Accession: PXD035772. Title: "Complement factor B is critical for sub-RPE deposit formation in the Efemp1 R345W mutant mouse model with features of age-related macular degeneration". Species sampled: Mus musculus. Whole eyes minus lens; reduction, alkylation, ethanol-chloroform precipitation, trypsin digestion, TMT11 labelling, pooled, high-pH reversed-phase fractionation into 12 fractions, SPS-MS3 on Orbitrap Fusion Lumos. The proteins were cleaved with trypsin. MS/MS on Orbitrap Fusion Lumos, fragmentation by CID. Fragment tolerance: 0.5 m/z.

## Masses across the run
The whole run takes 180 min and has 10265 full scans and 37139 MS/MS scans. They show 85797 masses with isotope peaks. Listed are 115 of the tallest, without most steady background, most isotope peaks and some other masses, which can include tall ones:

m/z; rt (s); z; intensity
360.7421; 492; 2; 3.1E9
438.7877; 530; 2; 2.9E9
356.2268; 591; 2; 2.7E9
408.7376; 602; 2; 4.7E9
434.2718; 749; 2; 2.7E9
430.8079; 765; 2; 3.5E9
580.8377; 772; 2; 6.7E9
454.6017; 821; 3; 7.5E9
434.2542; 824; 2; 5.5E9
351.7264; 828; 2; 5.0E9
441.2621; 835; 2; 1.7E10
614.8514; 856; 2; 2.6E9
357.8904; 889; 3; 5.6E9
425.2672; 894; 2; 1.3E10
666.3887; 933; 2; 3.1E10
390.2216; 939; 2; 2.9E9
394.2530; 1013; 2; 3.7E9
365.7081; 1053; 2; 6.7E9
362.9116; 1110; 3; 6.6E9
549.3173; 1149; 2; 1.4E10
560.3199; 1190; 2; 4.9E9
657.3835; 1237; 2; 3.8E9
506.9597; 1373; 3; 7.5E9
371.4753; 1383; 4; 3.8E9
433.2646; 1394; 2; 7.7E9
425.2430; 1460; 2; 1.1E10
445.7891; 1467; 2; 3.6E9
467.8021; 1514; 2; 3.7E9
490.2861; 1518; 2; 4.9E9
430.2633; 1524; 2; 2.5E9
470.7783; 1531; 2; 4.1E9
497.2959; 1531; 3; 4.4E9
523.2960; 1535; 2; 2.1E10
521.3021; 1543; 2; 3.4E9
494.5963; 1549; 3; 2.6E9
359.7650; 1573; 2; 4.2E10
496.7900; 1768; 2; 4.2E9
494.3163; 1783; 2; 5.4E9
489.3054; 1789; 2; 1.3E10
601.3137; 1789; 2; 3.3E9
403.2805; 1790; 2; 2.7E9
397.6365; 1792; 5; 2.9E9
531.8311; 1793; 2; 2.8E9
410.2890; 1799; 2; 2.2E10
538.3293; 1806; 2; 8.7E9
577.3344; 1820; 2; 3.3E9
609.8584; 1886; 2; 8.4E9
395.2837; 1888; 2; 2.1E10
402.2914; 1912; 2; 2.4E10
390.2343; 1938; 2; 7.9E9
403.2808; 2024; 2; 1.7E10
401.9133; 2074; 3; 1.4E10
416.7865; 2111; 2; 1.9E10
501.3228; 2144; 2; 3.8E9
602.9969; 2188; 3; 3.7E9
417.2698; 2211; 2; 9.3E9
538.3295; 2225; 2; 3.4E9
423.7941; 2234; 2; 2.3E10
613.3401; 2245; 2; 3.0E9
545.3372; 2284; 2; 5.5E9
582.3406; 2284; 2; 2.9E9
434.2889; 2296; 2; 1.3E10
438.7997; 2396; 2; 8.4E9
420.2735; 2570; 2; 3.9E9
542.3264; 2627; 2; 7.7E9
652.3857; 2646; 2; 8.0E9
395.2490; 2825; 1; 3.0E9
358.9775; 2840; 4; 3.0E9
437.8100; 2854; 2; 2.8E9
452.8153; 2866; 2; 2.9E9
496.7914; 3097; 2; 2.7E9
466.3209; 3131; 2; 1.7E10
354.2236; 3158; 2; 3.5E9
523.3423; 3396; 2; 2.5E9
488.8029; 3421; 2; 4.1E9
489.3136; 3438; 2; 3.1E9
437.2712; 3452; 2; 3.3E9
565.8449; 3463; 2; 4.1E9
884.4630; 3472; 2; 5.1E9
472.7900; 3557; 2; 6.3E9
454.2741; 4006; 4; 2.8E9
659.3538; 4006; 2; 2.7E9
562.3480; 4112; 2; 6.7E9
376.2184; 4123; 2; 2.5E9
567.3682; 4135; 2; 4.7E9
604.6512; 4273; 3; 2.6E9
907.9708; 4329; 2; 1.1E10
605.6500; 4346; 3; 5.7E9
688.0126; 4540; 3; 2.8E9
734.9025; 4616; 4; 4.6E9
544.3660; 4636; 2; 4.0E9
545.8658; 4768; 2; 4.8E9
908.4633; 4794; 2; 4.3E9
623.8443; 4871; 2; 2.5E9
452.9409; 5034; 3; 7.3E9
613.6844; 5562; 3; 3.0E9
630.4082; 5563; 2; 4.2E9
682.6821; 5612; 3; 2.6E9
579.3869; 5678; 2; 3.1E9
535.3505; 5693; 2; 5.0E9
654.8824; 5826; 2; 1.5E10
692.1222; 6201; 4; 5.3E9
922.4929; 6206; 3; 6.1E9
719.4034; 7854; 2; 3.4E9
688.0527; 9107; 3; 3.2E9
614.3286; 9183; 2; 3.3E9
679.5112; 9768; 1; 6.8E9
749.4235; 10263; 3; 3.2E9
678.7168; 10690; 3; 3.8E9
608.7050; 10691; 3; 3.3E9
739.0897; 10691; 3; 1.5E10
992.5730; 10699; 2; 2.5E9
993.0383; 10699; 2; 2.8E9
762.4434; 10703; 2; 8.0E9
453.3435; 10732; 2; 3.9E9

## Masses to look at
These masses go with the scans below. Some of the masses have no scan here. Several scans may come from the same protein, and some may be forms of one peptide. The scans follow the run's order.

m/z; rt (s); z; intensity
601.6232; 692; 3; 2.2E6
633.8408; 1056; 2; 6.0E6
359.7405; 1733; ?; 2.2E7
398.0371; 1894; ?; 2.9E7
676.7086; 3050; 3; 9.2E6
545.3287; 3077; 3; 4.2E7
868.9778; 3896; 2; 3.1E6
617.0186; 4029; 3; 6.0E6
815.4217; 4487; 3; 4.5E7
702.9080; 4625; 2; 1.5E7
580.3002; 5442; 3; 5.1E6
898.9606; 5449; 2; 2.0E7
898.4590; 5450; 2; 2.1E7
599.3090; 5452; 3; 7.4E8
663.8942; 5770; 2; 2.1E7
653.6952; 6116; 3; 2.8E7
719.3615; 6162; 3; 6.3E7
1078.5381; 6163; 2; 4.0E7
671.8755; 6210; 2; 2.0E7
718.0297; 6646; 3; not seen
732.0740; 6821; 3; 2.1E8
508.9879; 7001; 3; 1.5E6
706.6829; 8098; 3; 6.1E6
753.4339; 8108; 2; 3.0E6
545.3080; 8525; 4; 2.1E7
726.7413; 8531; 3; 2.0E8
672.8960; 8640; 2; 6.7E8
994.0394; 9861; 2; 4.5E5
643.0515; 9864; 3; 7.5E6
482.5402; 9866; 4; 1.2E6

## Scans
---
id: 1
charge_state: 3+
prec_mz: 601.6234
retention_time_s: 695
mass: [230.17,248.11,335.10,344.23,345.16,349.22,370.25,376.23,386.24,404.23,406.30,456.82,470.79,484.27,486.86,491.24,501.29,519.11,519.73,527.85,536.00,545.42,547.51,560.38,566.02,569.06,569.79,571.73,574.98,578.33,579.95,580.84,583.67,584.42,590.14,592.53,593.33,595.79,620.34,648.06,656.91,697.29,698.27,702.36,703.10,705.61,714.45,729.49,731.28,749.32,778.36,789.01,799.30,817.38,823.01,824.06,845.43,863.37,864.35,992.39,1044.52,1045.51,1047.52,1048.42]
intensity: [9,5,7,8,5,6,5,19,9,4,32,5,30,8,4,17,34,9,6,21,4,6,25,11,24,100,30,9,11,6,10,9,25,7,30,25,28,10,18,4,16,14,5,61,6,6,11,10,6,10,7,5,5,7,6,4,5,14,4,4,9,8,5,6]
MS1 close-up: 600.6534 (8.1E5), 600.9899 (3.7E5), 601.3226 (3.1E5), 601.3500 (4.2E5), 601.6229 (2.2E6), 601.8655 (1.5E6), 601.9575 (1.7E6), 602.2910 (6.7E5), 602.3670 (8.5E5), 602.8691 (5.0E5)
Explained peaks:
y1	376.23
y2	491.24
y3	620.34
y4	749.32
y5	863.37
y6	992.39
b3	560.38
b4	697.29
b4^2+	349.22
b5^2+	406.30
b6^2+	470.79
b7^2+	527.85
b8^2+	592.53
b10^2+	714.45
y4-H2O	731.28
b8-NH3^2+ or b8-H2O^2+	583.67
b9^2+ or y9-H2O^2+	656.91
p-H2O^3+	595.79
b4 isotope	698.27
y5 isotope	864.35
Possible sequences:
#1 [TMT6plex]-DQSHNENEEDK[TMT6plex] (99%)
From: Bifunctional coenzyme A synthase (Coasy, Q9DBL7)

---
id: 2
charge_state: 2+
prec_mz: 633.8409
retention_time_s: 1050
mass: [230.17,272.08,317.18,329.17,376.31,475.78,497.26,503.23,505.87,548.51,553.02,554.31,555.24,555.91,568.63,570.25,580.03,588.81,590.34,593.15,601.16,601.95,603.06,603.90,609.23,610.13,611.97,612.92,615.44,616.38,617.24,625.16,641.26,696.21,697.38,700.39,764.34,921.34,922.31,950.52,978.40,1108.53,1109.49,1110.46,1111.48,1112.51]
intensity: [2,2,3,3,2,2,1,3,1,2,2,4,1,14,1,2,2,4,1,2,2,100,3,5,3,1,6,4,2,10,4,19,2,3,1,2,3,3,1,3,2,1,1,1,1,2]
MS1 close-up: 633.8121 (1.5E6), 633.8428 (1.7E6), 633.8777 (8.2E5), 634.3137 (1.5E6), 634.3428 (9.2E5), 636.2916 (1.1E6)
Explained peaks:
y5	764.34
y7	950.52
b1	317.18
b3	503.23
y3-NH3	593.15
Possible sequences:
#1 [TMT6plex]-SGEGPM[Oxidation]SK[TMT6plex] (90%)
From: Transcription initiation factor TFIID subunit 1 (Taf1, Q80UV9)

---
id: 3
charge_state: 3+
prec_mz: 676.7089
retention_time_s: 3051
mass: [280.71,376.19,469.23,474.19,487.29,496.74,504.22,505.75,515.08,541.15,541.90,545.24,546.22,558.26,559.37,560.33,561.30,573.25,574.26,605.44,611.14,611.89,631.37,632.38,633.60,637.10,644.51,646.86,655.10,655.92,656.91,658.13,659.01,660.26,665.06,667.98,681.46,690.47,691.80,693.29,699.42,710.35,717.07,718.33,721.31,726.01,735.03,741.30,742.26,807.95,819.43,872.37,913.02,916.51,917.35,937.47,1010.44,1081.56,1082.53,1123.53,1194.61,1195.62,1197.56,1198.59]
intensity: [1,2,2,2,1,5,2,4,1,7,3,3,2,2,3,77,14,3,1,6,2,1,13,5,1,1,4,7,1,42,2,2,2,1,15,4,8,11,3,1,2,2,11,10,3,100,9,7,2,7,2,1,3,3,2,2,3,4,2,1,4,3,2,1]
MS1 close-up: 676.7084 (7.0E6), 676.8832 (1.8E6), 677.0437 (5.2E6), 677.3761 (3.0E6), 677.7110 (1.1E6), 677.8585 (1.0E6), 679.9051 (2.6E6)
Explained peaks:
y1	376.19
y3	560.33
y4	631.37
y5	718.33
y6	819.43
y11^2+	644.51
b3	573.25
b5	741.30
b8	1010.44
b8^2+	505.75
b9	1081.56
b10^2+	605.44
b11^2+	655.92
b13^2+	735.03
b8-H2O^2+	496.74
b11-H2O^2+	646.86
b12-H2O^2+	690.47
b13-H2O^2+	726.01
y3 isotope	561.30
b3 isotope	574.26
y4 isotope	632.38
b5 isotope	742.26
b9 isotope	1082.53
Possible sequences:
#1 [TMT6plex]-NQTPAPTAAQTSAPSK[TMT6plex] (99%)
From: Disco-interacting protein 2 homolog B (Dip2b, Q3UH60)

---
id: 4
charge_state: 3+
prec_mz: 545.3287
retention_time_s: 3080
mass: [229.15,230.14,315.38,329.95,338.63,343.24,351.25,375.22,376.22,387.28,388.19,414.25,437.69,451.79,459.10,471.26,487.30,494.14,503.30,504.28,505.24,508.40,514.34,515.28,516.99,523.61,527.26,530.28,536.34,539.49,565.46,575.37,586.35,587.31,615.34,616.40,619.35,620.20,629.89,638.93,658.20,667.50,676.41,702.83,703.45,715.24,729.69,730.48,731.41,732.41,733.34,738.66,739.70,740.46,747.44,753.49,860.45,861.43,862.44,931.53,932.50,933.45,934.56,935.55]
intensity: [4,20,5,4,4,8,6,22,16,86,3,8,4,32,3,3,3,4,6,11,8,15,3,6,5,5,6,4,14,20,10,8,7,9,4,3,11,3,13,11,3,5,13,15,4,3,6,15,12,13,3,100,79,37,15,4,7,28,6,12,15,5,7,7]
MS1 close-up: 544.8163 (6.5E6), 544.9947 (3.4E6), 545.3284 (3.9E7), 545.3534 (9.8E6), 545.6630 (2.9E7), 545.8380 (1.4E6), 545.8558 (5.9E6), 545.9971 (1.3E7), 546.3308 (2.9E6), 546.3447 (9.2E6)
Explained peaks:
y3	619.35
y4	732.41
y5	861.43
y7^2+	667.50
b3^2+	387.28
b4^2+	451.79
b5^2+	508.40
b6^2+	565.46
b7^2+	629.89
y2-H2O	487.30
p-H2O^3+	539.49
y3 isotope	620.20
y4 isotope	733.34
y5 isotope	862.44
Possible sequences:
#1 [TMT6plex]-AK[TMT6plex]DELNEK[TMT6plex] (99%)
From: Retinaldehyde-binding protein 1 (Rlbp1, Q9Z275)

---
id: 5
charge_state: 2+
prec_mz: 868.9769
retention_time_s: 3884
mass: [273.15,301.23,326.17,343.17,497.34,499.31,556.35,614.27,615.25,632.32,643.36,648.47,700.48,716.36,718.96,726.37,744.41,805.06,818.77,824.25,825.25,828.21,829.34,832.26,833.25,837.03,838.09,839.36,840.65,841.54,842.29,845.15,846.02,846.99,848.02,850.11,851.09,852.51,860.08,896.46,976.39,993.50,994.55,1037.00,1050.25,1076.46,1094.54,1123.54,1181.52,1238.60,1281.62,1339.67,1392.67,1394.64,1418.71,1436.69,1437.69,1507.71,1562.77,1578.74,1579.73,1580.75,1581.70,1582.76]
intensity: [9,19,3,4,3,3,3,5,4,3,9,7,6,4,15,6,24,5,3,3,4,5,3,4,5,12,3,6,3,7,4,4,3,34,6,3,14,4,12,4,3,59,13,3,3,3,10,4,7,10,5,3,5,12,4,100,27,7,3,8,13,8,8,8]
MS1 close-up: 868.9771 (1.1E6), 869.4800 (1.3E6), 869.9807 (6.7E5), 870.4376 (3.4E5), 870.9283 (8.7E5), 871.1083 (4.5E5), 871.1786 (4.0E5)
Explained peaks:
y3	343.17
y6	614.27
y8	839.36
y9	896.46
y10	993.50
y10^2+	497.34
y11	1094.54
y12	1181.52
y13	1238.60
y14	1339.67
y15	1436.69
y15^2+	718.96
b1	301.23
b3	499.31
b4	556.35
b5	643.36
b6	744.41
b7	841.54
b10	1123.54
b12	1281.62
b13	1394.64
b15	1562.77
y3-NH3	326.17
y10-NH3	976.39
y11-H2O	1076.46
y15-H2O	1418.71
b6-H2O	726.37
a1	273.15
a6	716.36
p-H2O^2+	860.08
y10 isotope	994.55
y15 isotope	1437.69
Possible sequences:
#1 [TMT6plex]-APTGSTPGPQGTLPAR (99%)
From: Death-inducer obliterator 1 (Dido1, Q8C9B9)

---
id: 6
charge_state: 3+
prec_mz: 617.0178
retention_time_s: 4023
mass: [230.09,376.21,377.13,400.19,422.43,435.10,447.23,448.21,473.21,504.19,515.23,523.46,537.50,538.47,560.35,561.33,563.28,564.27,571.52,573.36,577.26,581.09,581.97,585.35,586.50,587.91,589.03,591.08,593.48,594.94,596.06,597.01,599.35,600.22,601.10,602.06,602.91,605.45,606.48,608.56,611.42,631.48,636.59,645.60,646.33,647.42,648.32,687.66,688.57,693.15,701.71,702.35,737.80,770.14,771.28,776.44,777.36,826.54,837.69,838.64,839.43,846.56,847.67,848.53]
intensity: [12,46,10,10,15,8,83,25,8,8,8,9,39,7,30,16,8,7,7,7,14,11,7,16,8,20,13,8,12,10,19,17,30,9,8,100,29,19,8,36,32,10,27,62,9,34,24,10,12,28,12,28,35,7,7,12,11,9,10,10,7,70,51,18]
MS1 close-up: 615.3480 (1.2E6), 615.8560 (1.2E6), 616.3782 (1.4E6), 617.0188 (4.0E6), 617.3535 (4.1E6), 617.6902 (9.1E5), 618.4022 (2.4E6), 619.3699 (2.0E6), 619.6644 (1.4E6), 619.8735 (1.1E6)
Explained peaks:
y1	376.21
y2	447.23
y3	560.35
y4	647.42
y5	776.44
y7^2+	504.19
b5^2+	422.43
b7^2+	537.50
b8^2+	602.06
b9^2+	645.60
b11^2+	737.80
a3	585.35
y1 isotope	377.13
y2 isotope	448.21
Possible sequences:
#1 [TMT6plex]-LRNTETEESLAK[TMT6plex] (98%)
From: Guanylate kinase (Guk1, Q64520)

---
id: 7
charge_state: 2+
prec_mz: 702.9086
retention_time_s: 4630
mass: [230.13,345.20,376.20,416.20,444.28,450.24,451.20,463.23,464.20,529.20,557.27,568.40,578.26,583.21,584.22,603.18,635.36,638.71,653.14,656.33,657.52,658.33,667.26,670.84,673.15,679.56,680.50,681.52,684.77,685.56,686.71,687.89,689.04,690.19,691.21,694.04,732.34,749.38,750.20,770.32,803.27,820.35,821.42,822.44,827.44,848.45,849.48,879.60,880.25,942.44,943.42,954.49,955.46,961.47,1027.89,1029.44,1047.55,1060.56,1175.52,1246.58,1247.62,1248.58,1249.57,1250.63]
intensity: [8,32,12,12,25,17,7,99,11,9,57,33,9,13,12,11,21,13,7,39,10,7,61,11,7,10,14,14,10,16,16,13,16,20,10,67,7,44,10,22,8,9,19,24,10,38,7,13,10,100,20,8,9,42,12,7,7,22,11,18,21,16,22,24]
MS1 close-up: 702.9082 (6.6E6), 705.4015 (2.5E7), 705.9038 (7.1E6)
Explained peaks:
y1	376.20
y2	463.23
y3	578.26
y4	635.36
y5	749.38
y6	848.45
y7	961.47
y8	1060.56
b1	345.20
b2	444.28
b3	557.27
b4	656.33
b5	770.32
b6	827.44
b7	942.44
b8	1029.44
y5-NH3	732.34
a2	416.20
a3	529.20
p-H2O^2+	694.04
y2 isotope	464.20
b4 isotope	657.52
y5 isotope	750.20
y6 isotope	849.48
b7 isotope	943.42
Possible sequences:
#1 [TMT6plex]-DVLVNGDSK[TMT6plex] (99%)
From: Serine/threonine-protein kinase MRCK alpha (Cdc42bpa, Q3UU96)

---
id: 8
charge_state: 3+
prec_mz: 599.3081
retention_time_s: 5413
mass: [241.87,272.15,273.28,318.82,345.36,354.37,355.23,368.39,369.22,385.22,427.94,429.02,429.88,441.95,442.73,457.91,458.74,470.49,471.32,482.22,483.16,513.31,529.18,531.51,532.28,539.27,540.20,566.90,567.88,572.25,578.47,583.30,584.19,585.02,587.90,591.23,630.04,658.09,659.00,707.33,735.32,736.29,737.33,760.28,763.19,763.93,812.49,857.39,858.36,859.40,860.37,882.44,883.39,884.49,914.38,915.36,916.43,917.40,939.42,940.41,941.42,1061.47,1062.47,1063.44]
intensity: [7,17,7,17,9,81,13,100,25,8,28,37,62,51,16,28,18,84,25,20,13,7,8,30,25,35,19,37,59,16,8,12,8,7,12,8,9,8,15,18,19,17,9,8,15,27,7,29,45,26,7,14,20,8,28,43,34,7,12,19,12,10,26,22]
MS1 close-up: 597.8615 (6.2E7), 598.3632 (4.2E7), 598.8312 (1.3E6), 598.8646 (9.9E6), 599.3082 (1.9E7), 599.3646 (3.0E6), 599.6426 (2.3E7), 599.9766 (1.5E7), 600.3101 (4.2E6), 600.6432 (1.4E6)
Explained peaks:
y2	272.15
y3	385.22
y4	513.31
y6	760.28
y7	857.39
y7^2+	429.02
y8	914.38
y8^2+	457.91
y9	1061.47
y9^2+	531.51
y12^2+	658.09
b1	345.36
b2	482.22
b2^2+	241.87
b3	539.27
b4^2+	318.82
b5	735.32
b5^2+	368.39
b6	882.44
b6^2+	441.95
b7	939.42
b7^2+	470.49
b12^2+	763.19
y5-NH3	583.30
Possible sequences:
#1 [TMT6plex]-DHGPVFGPC[Carbamidomethyl]SQLPR (99%)
From: Retinaldehyde-binding protein 1 (Rlbp1, Q9Z275)

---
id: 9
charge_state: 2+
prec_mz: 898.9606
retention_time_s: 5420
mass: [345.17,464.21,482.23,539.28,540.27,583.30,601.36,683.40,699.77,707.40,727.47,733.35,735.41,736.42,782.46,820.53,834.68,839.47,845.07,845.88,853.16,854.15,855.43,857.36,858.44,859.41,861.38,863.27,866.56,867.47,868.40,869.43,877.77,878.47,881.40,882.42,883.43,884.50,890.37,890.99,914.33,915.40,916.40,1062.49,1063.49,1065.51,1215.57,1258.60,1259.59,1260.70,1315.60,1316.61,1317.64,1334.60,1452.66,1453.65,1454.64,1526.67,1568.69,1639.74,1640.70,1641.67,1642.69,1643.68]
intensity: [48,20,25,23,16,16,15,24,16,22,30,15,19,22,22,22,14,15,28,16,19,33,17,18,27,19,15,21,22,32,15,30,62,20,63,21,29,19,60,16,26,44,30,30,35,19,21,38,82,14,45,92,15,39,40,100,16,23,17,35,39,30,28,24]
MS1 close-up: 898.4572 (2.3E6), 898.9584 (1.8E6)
Compared with scan 8, the neutral mass is about 1.00 Da heavier. Recurring here: that scan's b1, b2, b3, b5 and b6.
Explained peaks:
y5	601.36
y7	858.44
y8	915.40
y9	1062.49
y11	1258.60
y12	1315.60
y13	1452.66
b1	345.17
b2	482.23
b3	539.28
b5	735.41
b6	882.42
y5-H2O	583.30
b2-H2O	464.21
a5	707.40
p-H2O^2+	890.37
y7 isotope	859.41
y8 isotope	916.40
Possible sequences:
#1 [TMT6plex]-DHGPVFGPC[Carbamidomethyl]SQ[Deamidated]LPR (70%)
From: Retinaldehyde-binding protein 1 (Rlbp1, Q9Z275), if the peptide is right

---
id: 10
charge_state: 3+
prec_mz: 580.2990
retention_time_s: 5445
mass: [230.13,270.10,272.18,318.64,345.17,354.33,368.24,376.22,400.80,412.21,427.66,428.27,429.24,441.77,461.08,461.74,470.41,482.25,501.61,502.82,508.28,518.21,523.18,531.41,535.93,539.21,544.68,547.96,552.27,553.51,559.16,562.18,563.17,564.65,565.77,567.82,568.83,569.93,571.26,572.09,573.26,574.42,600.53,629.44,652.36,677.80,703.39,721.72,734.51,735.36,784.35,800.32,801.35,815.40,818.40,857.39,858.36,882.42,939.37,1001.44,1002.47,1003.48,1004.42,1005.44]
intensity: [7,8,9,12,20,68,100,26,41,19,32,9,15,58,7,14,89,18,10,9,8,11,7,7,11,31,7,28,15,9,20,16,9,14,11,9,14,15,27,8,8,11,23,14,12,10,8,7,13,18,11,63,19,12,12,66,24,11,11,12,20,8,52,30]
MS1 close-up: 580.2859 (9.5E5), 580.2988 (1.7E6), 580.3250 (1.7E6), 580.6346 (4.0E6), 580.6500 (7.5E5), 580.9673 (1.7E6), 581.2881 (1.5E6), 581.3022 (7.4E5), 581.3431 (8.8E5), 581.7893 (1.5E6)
Against scan 8, the neutral mass is about 57.03 Da lighter. The peaks in common include that scan's b3, b4^2+, b5, b6, b6^2+, b7, b7^2+ and y2. Moved by the same mass, divided by the ion's charge: that scan's b12^2+ to 734.51, y6 to 703.39, y7 to 800.32, y7^2+ to 400.80, y8 to 857.39.
Explained peaks:
y2	272.18
y6	703.39
y7	800.32
y7^2+	400.80
y8	857.39
y8^2+	429.24
y9	1004.42
y10^2+	552.27
y12^2+	629.44
b1	345.17
b2	482.25
b3	539.21
b3^2+	270.10
b4^2+	318.64
b5	735.36
b6	882.42
b6^2+	441.77
b7	939.37
b7^2+	470.41
b11^2+	677.80
b12^2+	734.51
b7-H2O^2+	461.08
b5^2+ or y3-NH3	368.24
p-H2O^3+	574.42
y7 isotope	801.35
y8 isotope	858.36
y9 isotope	1005.44
Possible sequences:
#1 [TMT6plex]-DHGPVFGPCSQLPR (99%)
From: Retinaldehyde-binding protein 1 (Rlbp1, Q9Z275)

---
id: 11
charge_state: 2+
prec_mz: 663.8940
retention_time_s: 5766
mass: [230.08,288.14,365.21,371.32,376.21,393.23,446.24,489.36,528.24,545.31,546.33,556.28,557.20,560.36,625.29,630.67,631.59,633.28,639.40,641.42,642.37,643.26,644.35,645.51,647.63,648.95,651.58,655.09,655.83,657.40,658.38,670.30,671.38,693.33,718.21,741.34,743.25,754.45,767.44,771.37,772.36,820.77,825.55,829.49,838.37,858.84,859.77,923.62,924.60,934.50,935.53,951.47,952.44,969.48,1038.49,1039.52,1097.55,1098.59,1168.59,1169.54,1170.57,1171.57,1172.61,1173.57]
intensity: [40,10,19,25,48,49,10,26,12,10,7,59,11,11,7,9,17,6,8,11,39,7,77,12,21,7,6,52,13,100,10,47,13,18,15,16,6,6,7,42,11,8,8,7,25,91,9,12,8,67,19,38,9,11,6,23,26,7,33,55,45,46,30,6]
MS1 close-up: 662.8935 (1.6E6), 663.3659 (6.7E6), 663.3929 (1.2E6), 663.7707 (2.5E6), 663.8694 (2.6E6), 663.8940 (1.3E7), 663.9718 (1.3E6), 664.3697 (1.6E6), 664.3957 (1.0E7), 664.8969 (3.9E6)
Explained peaks:
y1	376.21
y2	489.36
y3	560.36
y4	657.40
y5	771.37
y6	934.50
b1	393.23
b2	556.28
b3	670.30
b4	767.44
b5	838.37
b6	951.47
y4-H2O	639.40
y5-NH3	754.45
a1	365.21
a2	528.24
a3	642.37
p-H2O^2+	655.09
b2 isotope	557.20
y4 isotope	658.38
b3 isotope	671.38
y5 isotope	772.36
y6 isotope	935.53
b6 isotope	952.44
Possible sequences:
#1 [TMT6plex]-YYNPALK[TMT6plex] (99%)
From: Immunoglobulin heavy variable 8-8 (Ighv8-8, A0A0A6YXQ0)

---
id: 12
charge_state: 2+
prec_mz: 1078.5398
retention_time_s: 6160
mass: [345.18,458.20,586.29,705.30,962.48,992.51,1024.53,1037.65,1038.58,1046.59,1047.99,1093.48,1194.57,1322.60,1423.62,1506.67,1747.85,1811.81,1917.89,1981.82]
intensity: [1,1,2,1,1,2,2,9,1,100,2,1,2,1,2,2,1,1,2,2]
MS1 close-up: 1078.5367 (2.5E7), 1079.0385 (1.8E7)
Explained peaks:
y11	1093.48
y12	1194.57
y13	1322.60
y14	1423.62
y17	1811.81
b1	345.18
b2	458.20
b3	586.29
b6	962.48
b17	1981.82
b7-NH3	1046.59
Possible sequences:
#1 [TMT6plex]-DIQM[Oxidation]TQTTSSLSASLGDR (99%)
From: Ig kappa chain V-V region MOPC 173 (P01643)

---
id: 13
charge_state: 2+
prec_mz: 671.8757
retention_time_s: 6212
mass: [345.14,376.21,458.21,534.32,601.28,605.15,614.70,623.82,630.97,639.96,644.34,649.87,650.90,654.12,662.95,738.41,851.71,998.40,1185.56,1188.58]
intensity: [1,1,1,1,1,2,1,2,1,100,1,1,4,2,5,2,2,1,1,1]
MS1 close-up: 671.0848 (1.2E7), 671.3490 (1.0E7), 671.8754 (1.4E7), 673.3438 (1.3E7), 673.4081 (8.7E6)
Explained peaks:
y1	376.21
y3	534.32
b1	345.14
b2	458.21
p-H2O^2+	662.95
Possible sequences:
#1 [TMT6plex]-DLM[Oxidation]GFGTK[TMT6plex] (85%)
From: Serine/threonine-protein kinase mTOR (Mtor, Q9JLN9)

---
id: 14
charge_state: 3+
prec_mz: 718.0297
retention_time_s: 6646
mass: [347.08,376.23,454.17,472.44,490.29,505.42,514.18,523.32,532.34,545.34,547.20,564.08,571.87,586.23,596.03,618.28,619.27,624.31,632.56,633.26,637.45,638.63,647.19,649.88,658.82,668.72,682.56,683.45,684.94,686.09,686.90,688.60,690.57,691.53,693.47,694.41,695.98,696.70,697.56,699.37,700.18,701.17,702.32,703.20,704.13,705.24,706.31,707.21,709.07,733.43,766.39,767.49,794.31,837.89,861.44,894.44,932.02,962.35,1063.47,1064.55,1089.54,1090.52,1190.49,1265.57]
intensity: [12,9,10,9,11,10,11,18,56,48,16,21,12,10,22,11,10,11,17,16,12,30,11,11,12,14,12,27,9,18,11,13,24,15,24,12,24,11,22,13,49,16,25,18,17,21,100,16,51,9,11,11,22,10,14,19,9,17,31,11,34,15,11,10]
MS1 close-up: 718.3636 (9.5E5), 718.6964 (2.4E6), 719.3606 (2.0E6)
Explained peaks:
y3	347.08
y5	547.20
y6	618.28
y7	705.24
y11	1089.54
y11^2+	545.34
y12	1190.49
y12^2+	596.03
b3	586.23
b4	733.43
b6	962.35
b7	1063.47
b7^2+	532.34
b9^2+	624.31
b16^2+	932.02
b7 isotope	1064.55
y11 isotope	1090.52
Possible sequences:
#1 [TMT6plex]-DIQM[Oxidation]TQTPSSLSASLGDR (90%)
From: Ig kappa chain V-V region HP 91A3 (P01648)

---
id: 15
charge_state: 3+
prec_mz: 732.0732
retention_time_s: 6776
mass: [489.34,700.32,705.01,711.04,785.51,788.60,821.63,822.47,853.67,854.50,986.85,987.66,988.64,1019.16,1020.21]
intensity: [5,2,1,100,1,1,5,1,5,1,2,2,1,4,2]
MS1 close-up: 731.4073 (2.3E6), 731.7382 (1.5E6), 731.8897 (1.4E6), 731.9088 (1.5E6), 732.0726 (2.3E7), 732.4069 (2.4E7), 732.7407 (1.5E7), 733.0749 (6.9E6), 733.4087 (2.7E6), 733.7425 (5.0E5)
Explained peaks:
y2	489.34
b14^2+	853.67
y13-H2O^2+	821.63
Possible sequences:
#1 [TMT6plex]-GFTM[Oxidation]QQAAGLRPSDLK[TMT6plex] (60%)
From: Retinaldehyde-binding protein 1 (Rlbp1, Q9Z275), if the peptide is right

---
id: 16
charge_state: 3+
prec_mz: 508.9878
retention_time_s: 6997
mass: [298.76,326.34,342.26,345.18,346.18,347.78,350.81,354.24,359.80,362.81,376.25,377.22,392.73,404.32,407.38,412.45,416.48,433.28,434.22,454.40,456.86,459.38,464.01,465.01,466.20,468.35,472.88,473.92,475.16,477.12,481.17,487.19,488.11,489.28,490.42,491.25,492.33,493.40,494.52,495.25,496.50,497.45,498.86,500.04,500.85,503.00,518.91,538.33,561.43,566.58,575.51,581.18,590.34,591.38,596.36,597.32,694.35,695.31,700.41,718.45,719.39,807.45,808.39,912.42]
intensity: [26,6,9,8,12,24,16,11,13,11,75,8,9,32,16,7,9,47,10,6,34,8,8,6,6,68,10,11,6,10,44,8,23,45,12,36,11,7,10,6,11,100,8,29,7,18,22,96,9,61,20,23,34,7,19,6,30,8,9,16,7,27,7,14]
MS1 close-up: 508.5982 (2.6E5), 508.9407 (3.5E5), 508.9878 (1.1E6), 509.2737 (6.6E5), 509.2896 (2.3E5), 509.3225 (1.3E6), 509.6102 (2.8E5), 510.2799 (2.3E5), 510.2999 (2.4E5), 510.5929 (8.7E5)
Explained peaks:
y1	376.25
y2	489.28
y3	590.34
y4	718.45
y4^2+	359.80
y5^2+	416.48
y6^2+	472.88
b3	581.18
b4	694.35
b4^2+	347.78
b5	807.45
b5^2+	404.32
b6^2+	468.35
b7^2+	518.91
b8^2+	575.51
y4-H2O	700.41
b6-H2O^2+	459.38
p-H2O^3+	503.00
y1 isotope	377.22
y2 isotope	490.42
y3 isotope	591.38
b4 isotope	695.31
y4 isotope	719.39
b5 isotope	808.39
Possible sequences:
#1 [TMT6plex]-HDVLLQTLK[TMT6plex] (99%)
From: Transport and Golgi organization protein 6 homolog (Tango6, Q8C3S2)

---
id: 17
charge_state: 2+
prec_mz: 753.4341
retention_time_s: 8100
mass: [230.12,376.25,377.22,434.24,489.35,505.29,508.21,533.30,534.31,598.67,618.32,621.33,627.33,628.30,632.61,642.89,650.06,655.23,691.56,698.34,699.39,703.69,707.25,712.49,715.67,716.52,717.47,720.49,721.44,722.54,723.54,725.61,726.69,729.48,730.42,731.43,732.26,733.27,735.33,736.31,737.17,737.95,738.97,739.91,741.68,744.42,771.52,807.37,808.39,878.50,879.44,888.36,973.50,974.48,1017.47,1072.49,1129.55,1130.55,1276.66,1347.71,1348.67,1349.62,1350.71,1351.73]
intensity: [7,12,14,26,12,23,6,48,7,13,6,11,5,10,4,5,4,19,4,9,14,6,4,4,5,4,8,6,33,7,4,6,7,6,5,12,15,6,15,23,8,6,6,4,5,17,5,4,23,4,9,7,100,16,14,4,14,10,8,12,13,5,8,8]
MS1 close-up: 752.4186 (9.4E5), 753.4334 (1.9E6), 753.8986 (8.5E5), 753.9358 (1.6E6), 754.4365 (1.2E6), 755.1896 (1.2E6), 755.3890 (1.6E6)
Explained peaks:
y1	376.25
y2	489.35
y3	618.32
y6	973.50
y7	1072.49
y8	1129.55
b1	377.22
b2	434.24
b3	533.30
b6	888.36
b7	1017.47
y4-H2O	729.48
a3	505.29
a5	731.43
p-H2O^2+	744.42
b3 isotope	534.31
y6 isotope	974.48
Possible sequences:
#1 [TMT6plex]-FGVPEEEIK[TMT6plex] (99%)
From: Transcription initiation factor TFIID subunit 1 (Taf1, Q80UV9)

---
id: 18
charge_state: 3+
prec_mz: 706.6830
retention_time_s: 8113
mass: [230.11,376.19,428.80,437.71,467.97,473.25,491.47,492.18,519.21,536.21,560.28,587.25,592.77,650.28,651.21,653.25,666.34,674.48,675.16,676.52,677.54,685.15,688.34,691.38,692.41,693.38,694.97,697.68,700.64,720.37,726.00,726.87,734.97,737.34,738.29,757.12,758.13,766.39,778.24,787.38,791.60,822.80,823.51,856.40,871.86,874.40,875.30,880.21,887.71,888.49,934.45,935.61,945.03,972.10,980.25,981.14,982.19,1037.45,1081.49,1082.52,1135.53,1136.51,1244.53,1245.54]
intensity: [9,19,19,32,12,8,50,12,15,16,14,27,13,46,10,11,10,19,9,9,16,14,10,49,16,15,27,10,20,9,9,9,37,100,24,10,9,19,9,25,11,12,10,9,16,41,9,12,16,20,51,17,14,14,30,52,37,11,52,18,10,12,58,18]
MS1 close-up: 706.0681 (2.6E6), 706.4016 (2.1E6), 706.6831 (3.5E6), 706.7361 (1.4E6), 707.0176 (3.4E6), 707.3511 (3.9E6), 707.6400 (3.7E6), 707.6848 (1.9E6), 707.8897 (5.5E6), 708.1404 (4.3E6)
Explained peaks:
y1	376.19
y2	536.21
y3	650.28
y4	737.34
y5	874.40
y5^2+	437.71
y6	1037.45
y8^2+	666.34
y10^2+	766.39
y12^2+	888.49
b3	587.25
b5	787.38
b6	934.45
b6^2+	467.97
b7	1081.49
b8	1244.53
b9^2+	691.38
b10^2+	734.97
b12^2+	871.86
y5-H2O	856.40
b10-H2O^2+	726.00
a4	688.34
y6^2+ or y2-NH3	519.21
y7^2+ or y12^3+	592.77
p-H2O^3+	700.64
y3 isotope	651.21
y4 isotope	738.29
y5 isotope	875.30
b6 isotope	935.61
b7 isotope	1082.52
b8 isotope	1245.54
Possible sequences:
#1 [TMT6plex]-LEDEAFFYHSNC[Carbamidomethyl]K[TMT6plex] (99%)
From: Thymocyte nuclear protein 1 (Thyn1, Q91YJ3)

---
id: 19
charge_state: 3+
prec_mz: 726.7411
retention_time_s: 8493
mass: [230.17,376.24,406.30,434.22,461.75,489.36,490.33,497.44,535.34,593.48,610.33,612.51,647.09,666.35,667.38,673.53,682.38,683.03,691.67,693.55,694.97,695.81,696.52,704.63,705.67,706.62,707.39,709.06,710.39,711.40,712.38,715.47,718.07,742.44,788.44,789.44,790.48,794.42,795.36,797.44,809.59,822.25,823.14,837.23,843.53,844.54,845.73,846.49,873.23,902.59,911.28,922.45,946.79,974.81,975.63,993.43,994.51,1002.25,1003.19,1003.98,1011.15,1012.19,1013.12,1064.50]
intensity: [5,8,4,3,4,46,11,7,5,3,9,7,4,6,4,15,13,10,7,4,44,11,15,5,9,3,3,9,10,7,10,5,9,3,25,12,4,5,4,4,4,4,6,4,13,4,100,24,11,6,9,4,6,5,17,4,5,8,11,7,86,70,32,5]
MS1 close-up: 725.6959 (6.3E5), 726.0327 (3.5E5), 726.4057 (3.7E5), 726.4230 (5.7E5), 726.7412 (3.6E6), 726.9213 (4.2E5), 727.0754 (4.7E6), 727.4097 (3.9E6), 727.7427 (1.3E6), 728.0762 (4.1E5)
Explained peaks:
y1	376.24
y2	489.36
y5	788.44
y9^2+	593.48
y14^2+	873.23
y15^2+	946.79
b2	434.22
b3	535.34
b4	666.35
b5	794.42
b6	922.45
b7	993.43
b8	1064.50
b14^2+	845.73
y4-H2O	673.53
b7-H2O	975.63
a2	406.30
y2 isotope	490.33
y5 isotope	789.44
Possible sequences:
#1 [TMT6plex]-GFTMQQAAGLRPSDLK[TMT6plex] (99%)
From: Retinaldehyde-binding protein 1 (Rlbp1, Q9Z275)

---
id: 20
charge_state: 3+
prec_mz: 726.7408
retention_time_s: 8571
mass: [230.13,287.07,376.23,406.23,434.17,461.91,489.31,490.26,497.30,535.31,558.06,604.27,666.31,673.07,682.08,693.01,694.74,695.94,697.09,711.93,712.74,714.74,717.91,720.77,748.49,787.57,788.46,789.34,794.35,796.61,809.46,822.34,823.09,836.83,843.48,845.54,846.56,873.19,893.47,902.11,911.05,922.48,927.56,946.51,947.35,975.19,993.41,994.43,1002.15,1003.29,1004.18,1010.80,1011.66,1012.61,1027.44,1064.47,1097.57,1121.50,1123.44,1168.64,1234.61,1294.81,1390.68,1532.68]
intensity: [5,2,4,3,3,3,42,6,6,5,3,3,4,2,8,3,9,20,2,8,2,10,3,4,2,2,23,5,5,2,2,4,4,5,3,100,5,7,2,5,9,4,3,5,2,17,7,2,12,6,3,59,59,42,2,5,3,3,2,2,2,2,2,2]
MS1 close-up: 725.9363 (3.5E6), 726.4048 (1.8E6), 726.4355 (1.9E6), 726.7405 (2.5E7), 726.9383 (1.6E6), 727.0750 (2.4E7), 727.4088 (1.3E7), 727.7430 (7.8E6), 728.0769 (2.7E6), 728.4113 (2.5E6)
The same precursor as scan 19. The peaks in common include scan 19's b7, b8, b14^2+, y1, y2, y5, y14^2+ and y15^2+.
Explained peaks:
y1	376.23
y2	489.31
y3	604.27
y5	788.46
y8^2+	558.06
y11^2+	693.01
y13^2+	822.34
y14^2+	873.19
y15^2+	946.51
b1	287.07
b2	434.17
b3	535.31
b4	666.31
b5	794.35
b6	922.48
b7	993.41
b8	1064.47
b9	1121.50
b10	1234.61
b11	1390.68
b11^2+	695.94
b14^2+	845.54
b15^2+	902.11
y6-NH3	927.56
y8-NH3	1097.57
y9-NH3	1168.64
a2	406.23
p-H2O^3+	720.77
y2 isotope	490.26
y5 isotope	789.34
b7 isotope	994.43
Possible sequences:
#1 [TMT6plex]-GFTMQQAAGLRPSDLK[TMT6plex] (99%)
From: Retinaldehyde-binding protein 1 (Rlbp1, Q9Z275)

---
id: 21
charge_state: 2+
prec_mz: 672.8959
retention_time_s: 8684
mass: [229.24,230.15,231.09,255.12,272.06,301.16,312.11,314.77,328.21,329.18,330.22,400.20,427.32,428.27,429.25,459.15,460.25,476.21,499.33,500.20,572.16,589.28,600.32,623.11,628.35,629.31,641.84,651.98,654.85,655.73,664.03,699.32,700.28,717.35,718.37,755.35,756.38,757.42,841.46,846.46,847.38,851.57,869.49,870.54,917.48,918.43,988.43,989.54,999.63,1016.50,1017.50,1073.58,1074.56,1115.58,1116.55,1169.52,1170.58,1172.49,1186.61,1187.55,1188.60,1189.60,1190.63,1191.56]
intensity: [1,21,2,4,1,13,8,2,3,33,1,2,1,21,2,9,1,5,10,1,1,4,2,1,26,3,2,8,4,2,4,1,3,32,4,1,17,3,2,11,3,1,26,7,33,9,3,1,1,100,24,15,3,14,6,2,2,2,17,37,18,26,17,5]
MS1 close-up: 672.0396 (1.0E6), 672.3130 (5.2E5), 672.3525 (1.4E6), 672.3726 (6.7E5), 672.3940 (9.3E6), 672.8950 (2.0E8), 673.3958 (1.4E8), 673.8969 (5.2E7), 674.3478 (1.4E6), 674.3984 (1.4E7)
Explained peaks:
y4	476.21
y5	589.28
y6	717.35
y7	846.46
y8	917.48
y9	1016.50
b2	428.27
b3	499.33
b4	628.35
b5	756.38
b6	869.49
b8	1073.58
y2-NH3	255.12
y3-NH3	312.11
y6-NH3	700.28
a1	301.16
a2	400.20
a6	841.46
y3 or b1	329.18
y8^2+ or y4-NH3	459.15
p-H2O^2+	664.03
b2 isotope	429.25
b3 isotope	500.20
b4 isotope	629.31
y6 isotope	718.37
b5 isotope	757.42
y7 isotope	847.38
b6 isotope	870.54
y8 isotope	918.43
y9 isotope	1017.50
b8 isotope	1074.56
Possible sequences:
#1 [TMT6plex]-VVAEQLFGPR (99%)
From: Retinaldehyde-binding protein 1 (Rlbp1, Q9Z275)

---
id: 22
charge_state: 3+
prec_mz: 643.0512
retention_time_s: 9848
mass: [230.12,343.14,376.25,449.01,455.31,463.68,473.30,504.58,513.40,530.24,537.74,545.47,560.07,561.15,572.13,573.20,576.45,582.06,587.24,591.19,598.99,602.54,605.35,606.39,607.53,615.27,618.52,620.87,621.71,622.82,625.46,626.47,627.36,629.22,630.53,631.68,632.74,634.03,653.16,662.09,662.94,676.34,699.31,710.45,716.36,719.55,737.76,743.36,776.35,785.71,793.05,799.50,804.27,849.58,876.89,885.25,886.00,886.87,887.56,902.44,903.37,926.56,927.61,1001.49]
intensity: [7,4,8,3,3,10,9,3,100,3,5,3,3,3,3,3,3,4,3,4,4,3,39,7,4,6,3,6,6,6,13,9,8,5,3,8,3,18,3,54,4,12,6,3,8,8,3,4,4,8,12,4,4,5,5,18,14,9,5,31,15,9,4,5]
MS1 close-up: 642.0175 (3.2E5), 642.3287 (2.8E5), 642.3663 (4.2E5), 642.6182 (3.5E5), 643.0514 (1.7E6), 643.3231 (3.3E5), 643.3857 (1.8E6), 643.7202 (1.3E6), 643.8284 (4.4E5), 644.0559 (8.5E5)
Explained peaks:
y1	376.25
y4	716.36
y6	926.56
y6^2+	463.68
y7^2+	513.40
y10^2+	662.09
y11^2+	719.55
y12^2+	793.05
b1	343.14
b3	605.35
b4	676.34
b6	902.44
b7	1001.49
b2-NH3	473.30
b6 isotope	903.37
y6 isotope	927.61
Possible sequences:
#1 [TMT6plex]-LFDAPEVPLPSRK[TMT6plex] (99%)
From: Serine/threonine-protein kinase mTOR (Mtor, Q9JLN9)

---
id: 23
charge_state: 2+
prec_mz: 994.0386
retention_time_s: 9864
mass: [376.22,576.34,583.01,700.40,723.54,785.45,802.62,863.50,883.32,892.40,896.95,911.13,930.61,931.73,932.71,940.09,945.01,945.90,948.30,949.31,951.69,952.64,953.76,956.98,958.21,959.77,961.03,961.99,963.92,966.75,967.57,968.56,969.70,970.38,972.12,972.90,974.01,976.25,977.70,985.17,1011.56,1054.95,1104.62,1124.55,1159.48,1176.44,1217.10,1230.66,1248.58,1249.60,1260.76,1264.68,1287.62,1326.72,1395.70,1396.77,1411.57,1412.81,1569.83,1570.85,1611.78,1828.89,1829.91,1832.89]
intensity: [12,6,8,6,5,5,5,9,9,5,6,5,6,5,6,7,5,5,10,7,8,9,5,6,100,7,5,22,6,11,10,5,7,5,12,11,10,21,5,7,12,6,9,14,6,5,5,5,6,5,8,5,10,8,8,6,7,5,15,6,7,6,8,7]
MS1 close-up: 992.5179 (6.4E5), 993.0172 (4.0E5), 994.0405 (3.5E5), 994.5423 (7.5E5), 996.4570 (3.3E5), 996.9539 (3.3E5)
Explained peaks:
y1	376.22
y3	576.34
y4	723.54
y5	883.32
y6	1011.56
y7	1124.55
y8	1287.62
y11	1569.83
y11^2+	785.45
b5	700.40
b6	863.50
b7	976.25
b8	1104.62
b9	1264.68
b10	1411.57
b12	1611.78
b7-H2O	958.21
p-H2O^2+	985.17
y11 isotope	1570.85
Possible sequences:
#1 [TMT6plex]-TSPGQYIQC[Carbamidomethyl]FTVK[TMT6plex] (99%)
From: Dedicator of cytokinesis protein 1 (Dock1, Q8BUR4)

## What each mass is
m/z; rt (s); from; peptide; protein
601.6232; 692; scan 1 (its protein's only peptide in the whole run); [TMT6plex]-DQSHNENEEDK[TMT6plex]; Coasy (rests on one peptide)
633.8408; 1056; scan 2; [TMT6plex]-SGEGPM[Oxidation]SK[TMT6plex]; Taf1
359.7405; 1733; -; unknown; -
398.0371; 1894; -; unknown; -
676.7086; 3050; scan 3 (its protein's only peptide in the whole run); [TMT6plex]-NQTPAPTAAQTSAPSK[TMT6plex]; Dip2b (rests on one peptide)
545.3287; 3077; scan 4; [TMT6plex]-AK[TMT6plex]DELNEK[TMT6plex]; Rlbp1
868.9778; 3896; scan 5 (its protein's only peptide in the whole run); [TMT6plex]-APTGSTPGPQGTLPAR; Dido1 (rests on one peptide)
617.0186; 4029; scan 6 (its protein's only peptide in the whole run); [TMT6plex]-LRNTETEESLAK[TMT6plex]; Guk1 (rests on one peptide)
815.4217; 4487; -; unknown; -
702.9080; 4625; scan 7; [TMT6plex]-DVLVNGDSK[TMT6plex]; Cdc42bpa
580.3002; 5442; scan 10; [TMT6plex]-DHGPVFGPCSQLPR; Rlbp1
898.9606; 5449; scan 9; [TMT6plex]-DHGPVFGPC[Carbamidomethyl]SQ[Deamidated]LPR (uncertain); Rlbp1, if the peptide is right
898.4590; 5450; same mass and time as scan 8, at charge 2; [TMT6plex]-DHGPVFGPC[Carbamidomethyl]SQLPR; Rlbp1
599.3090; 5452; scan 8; [TMT6plex]-DHGPVFGPC[Carbamidomethyl]SQLPR; Rlbp1
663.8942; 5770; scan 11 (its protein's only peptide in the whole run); [TMT6plex]-YYNPALK[TMT6plex]; Ighv8-8 (rests on one peptide)
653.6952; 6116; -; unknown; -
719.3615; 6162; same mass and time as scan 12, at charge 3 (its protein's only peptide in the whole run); [TMT6plex]-DIQM[Oxidation]TQTTSSLSASLGDR; Ig kappa chain V-V region MOPC 173 (P01643) (rests on one peptide)
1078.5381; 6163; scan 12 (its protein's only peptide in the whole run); [TMT6plex]-DIQM[Oxidation]TQTTSSLSASLGDR; Ig kappa chain V-V region MOPC 173 (P01643) (rests on one peptide)
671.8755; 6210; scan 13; [TMT6plex]-DLM[Oxidation]GFGTK[TMT6plex]; Mtor
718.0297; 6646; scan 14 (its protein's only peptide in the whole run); [TMT6plex]-DIQM[Oxidation]TQTPSSLSASLGDR; Ig kappa chain V-V region HP 91A3 (P01648) (rests on one peptide)
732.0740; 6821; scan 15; [TMT6plex]-GFTM[Oxidation]QQAAGLRPSDLK[TMT6plex] (uncertain); Rlbp1, if the peptide is right
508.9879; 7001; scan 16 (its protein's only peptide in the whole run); [TMT6plex]-HDVLLQTLK[TMT6plex]; Tango6 (rests on one peptide)
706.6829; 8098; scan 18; [TMT6plex]-LEDEAFFYHSNC[Carbamidomethyl]K[TMT6plex]; Thyn1
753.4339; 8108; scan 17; [TMT6plex]-FGVPEEEIK[TMT6plex]; Taf1
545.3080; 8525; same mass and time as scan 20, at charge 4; [TMT6plex]-GFTMQQAAGLRPSDLK[TMT6plex]; Rlbp1
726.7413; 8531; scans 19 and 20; [TMT6plex]-GFTMQQAAGLRPSDLK[TMT6plex]; Rlbp1
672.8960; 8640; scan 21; [TMT6plex]-VVAEQLFGPR; Rlbp1
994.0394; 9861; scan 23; [TMT6plex]-TSPGQYIQC[Carbamidomethyl]FTVK[TMT6plex]; Dock1
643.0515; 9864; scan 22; [TMT6plex]-LFDAPEVPLPSRK[TMT6plex]; Mtor
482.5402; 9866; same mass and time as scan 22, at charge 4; [TMT6plex]-LFDAPEVPLPSRK[TMT6plex]; Mtor

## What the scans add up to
- Scans 2 and 17: 2 peptides of Transcription initiation factor TFIID subunit 1 (Taf1, Q80UV9). These scans cover residues 1031-1039 and 1060-1067 of its 1891 residues.
- Scans 4, 8, 10, 19, 20 and 21: 4 peptides of Retinaldehyde-binding protein 1 (Rlbp1, Q9Z275). These scans cover residues 29-42, 48-55, 206-221 and 300-309 of its 317 residues. Scans 9 and 15 may belong here too.
- Scans 13 and 22: 2 peptides of Serine/threonine-protein kinase mTOR (Mtor, Q9JLN9). These scans cover residues 302-309 and 1121-1133 of its 2549 residues.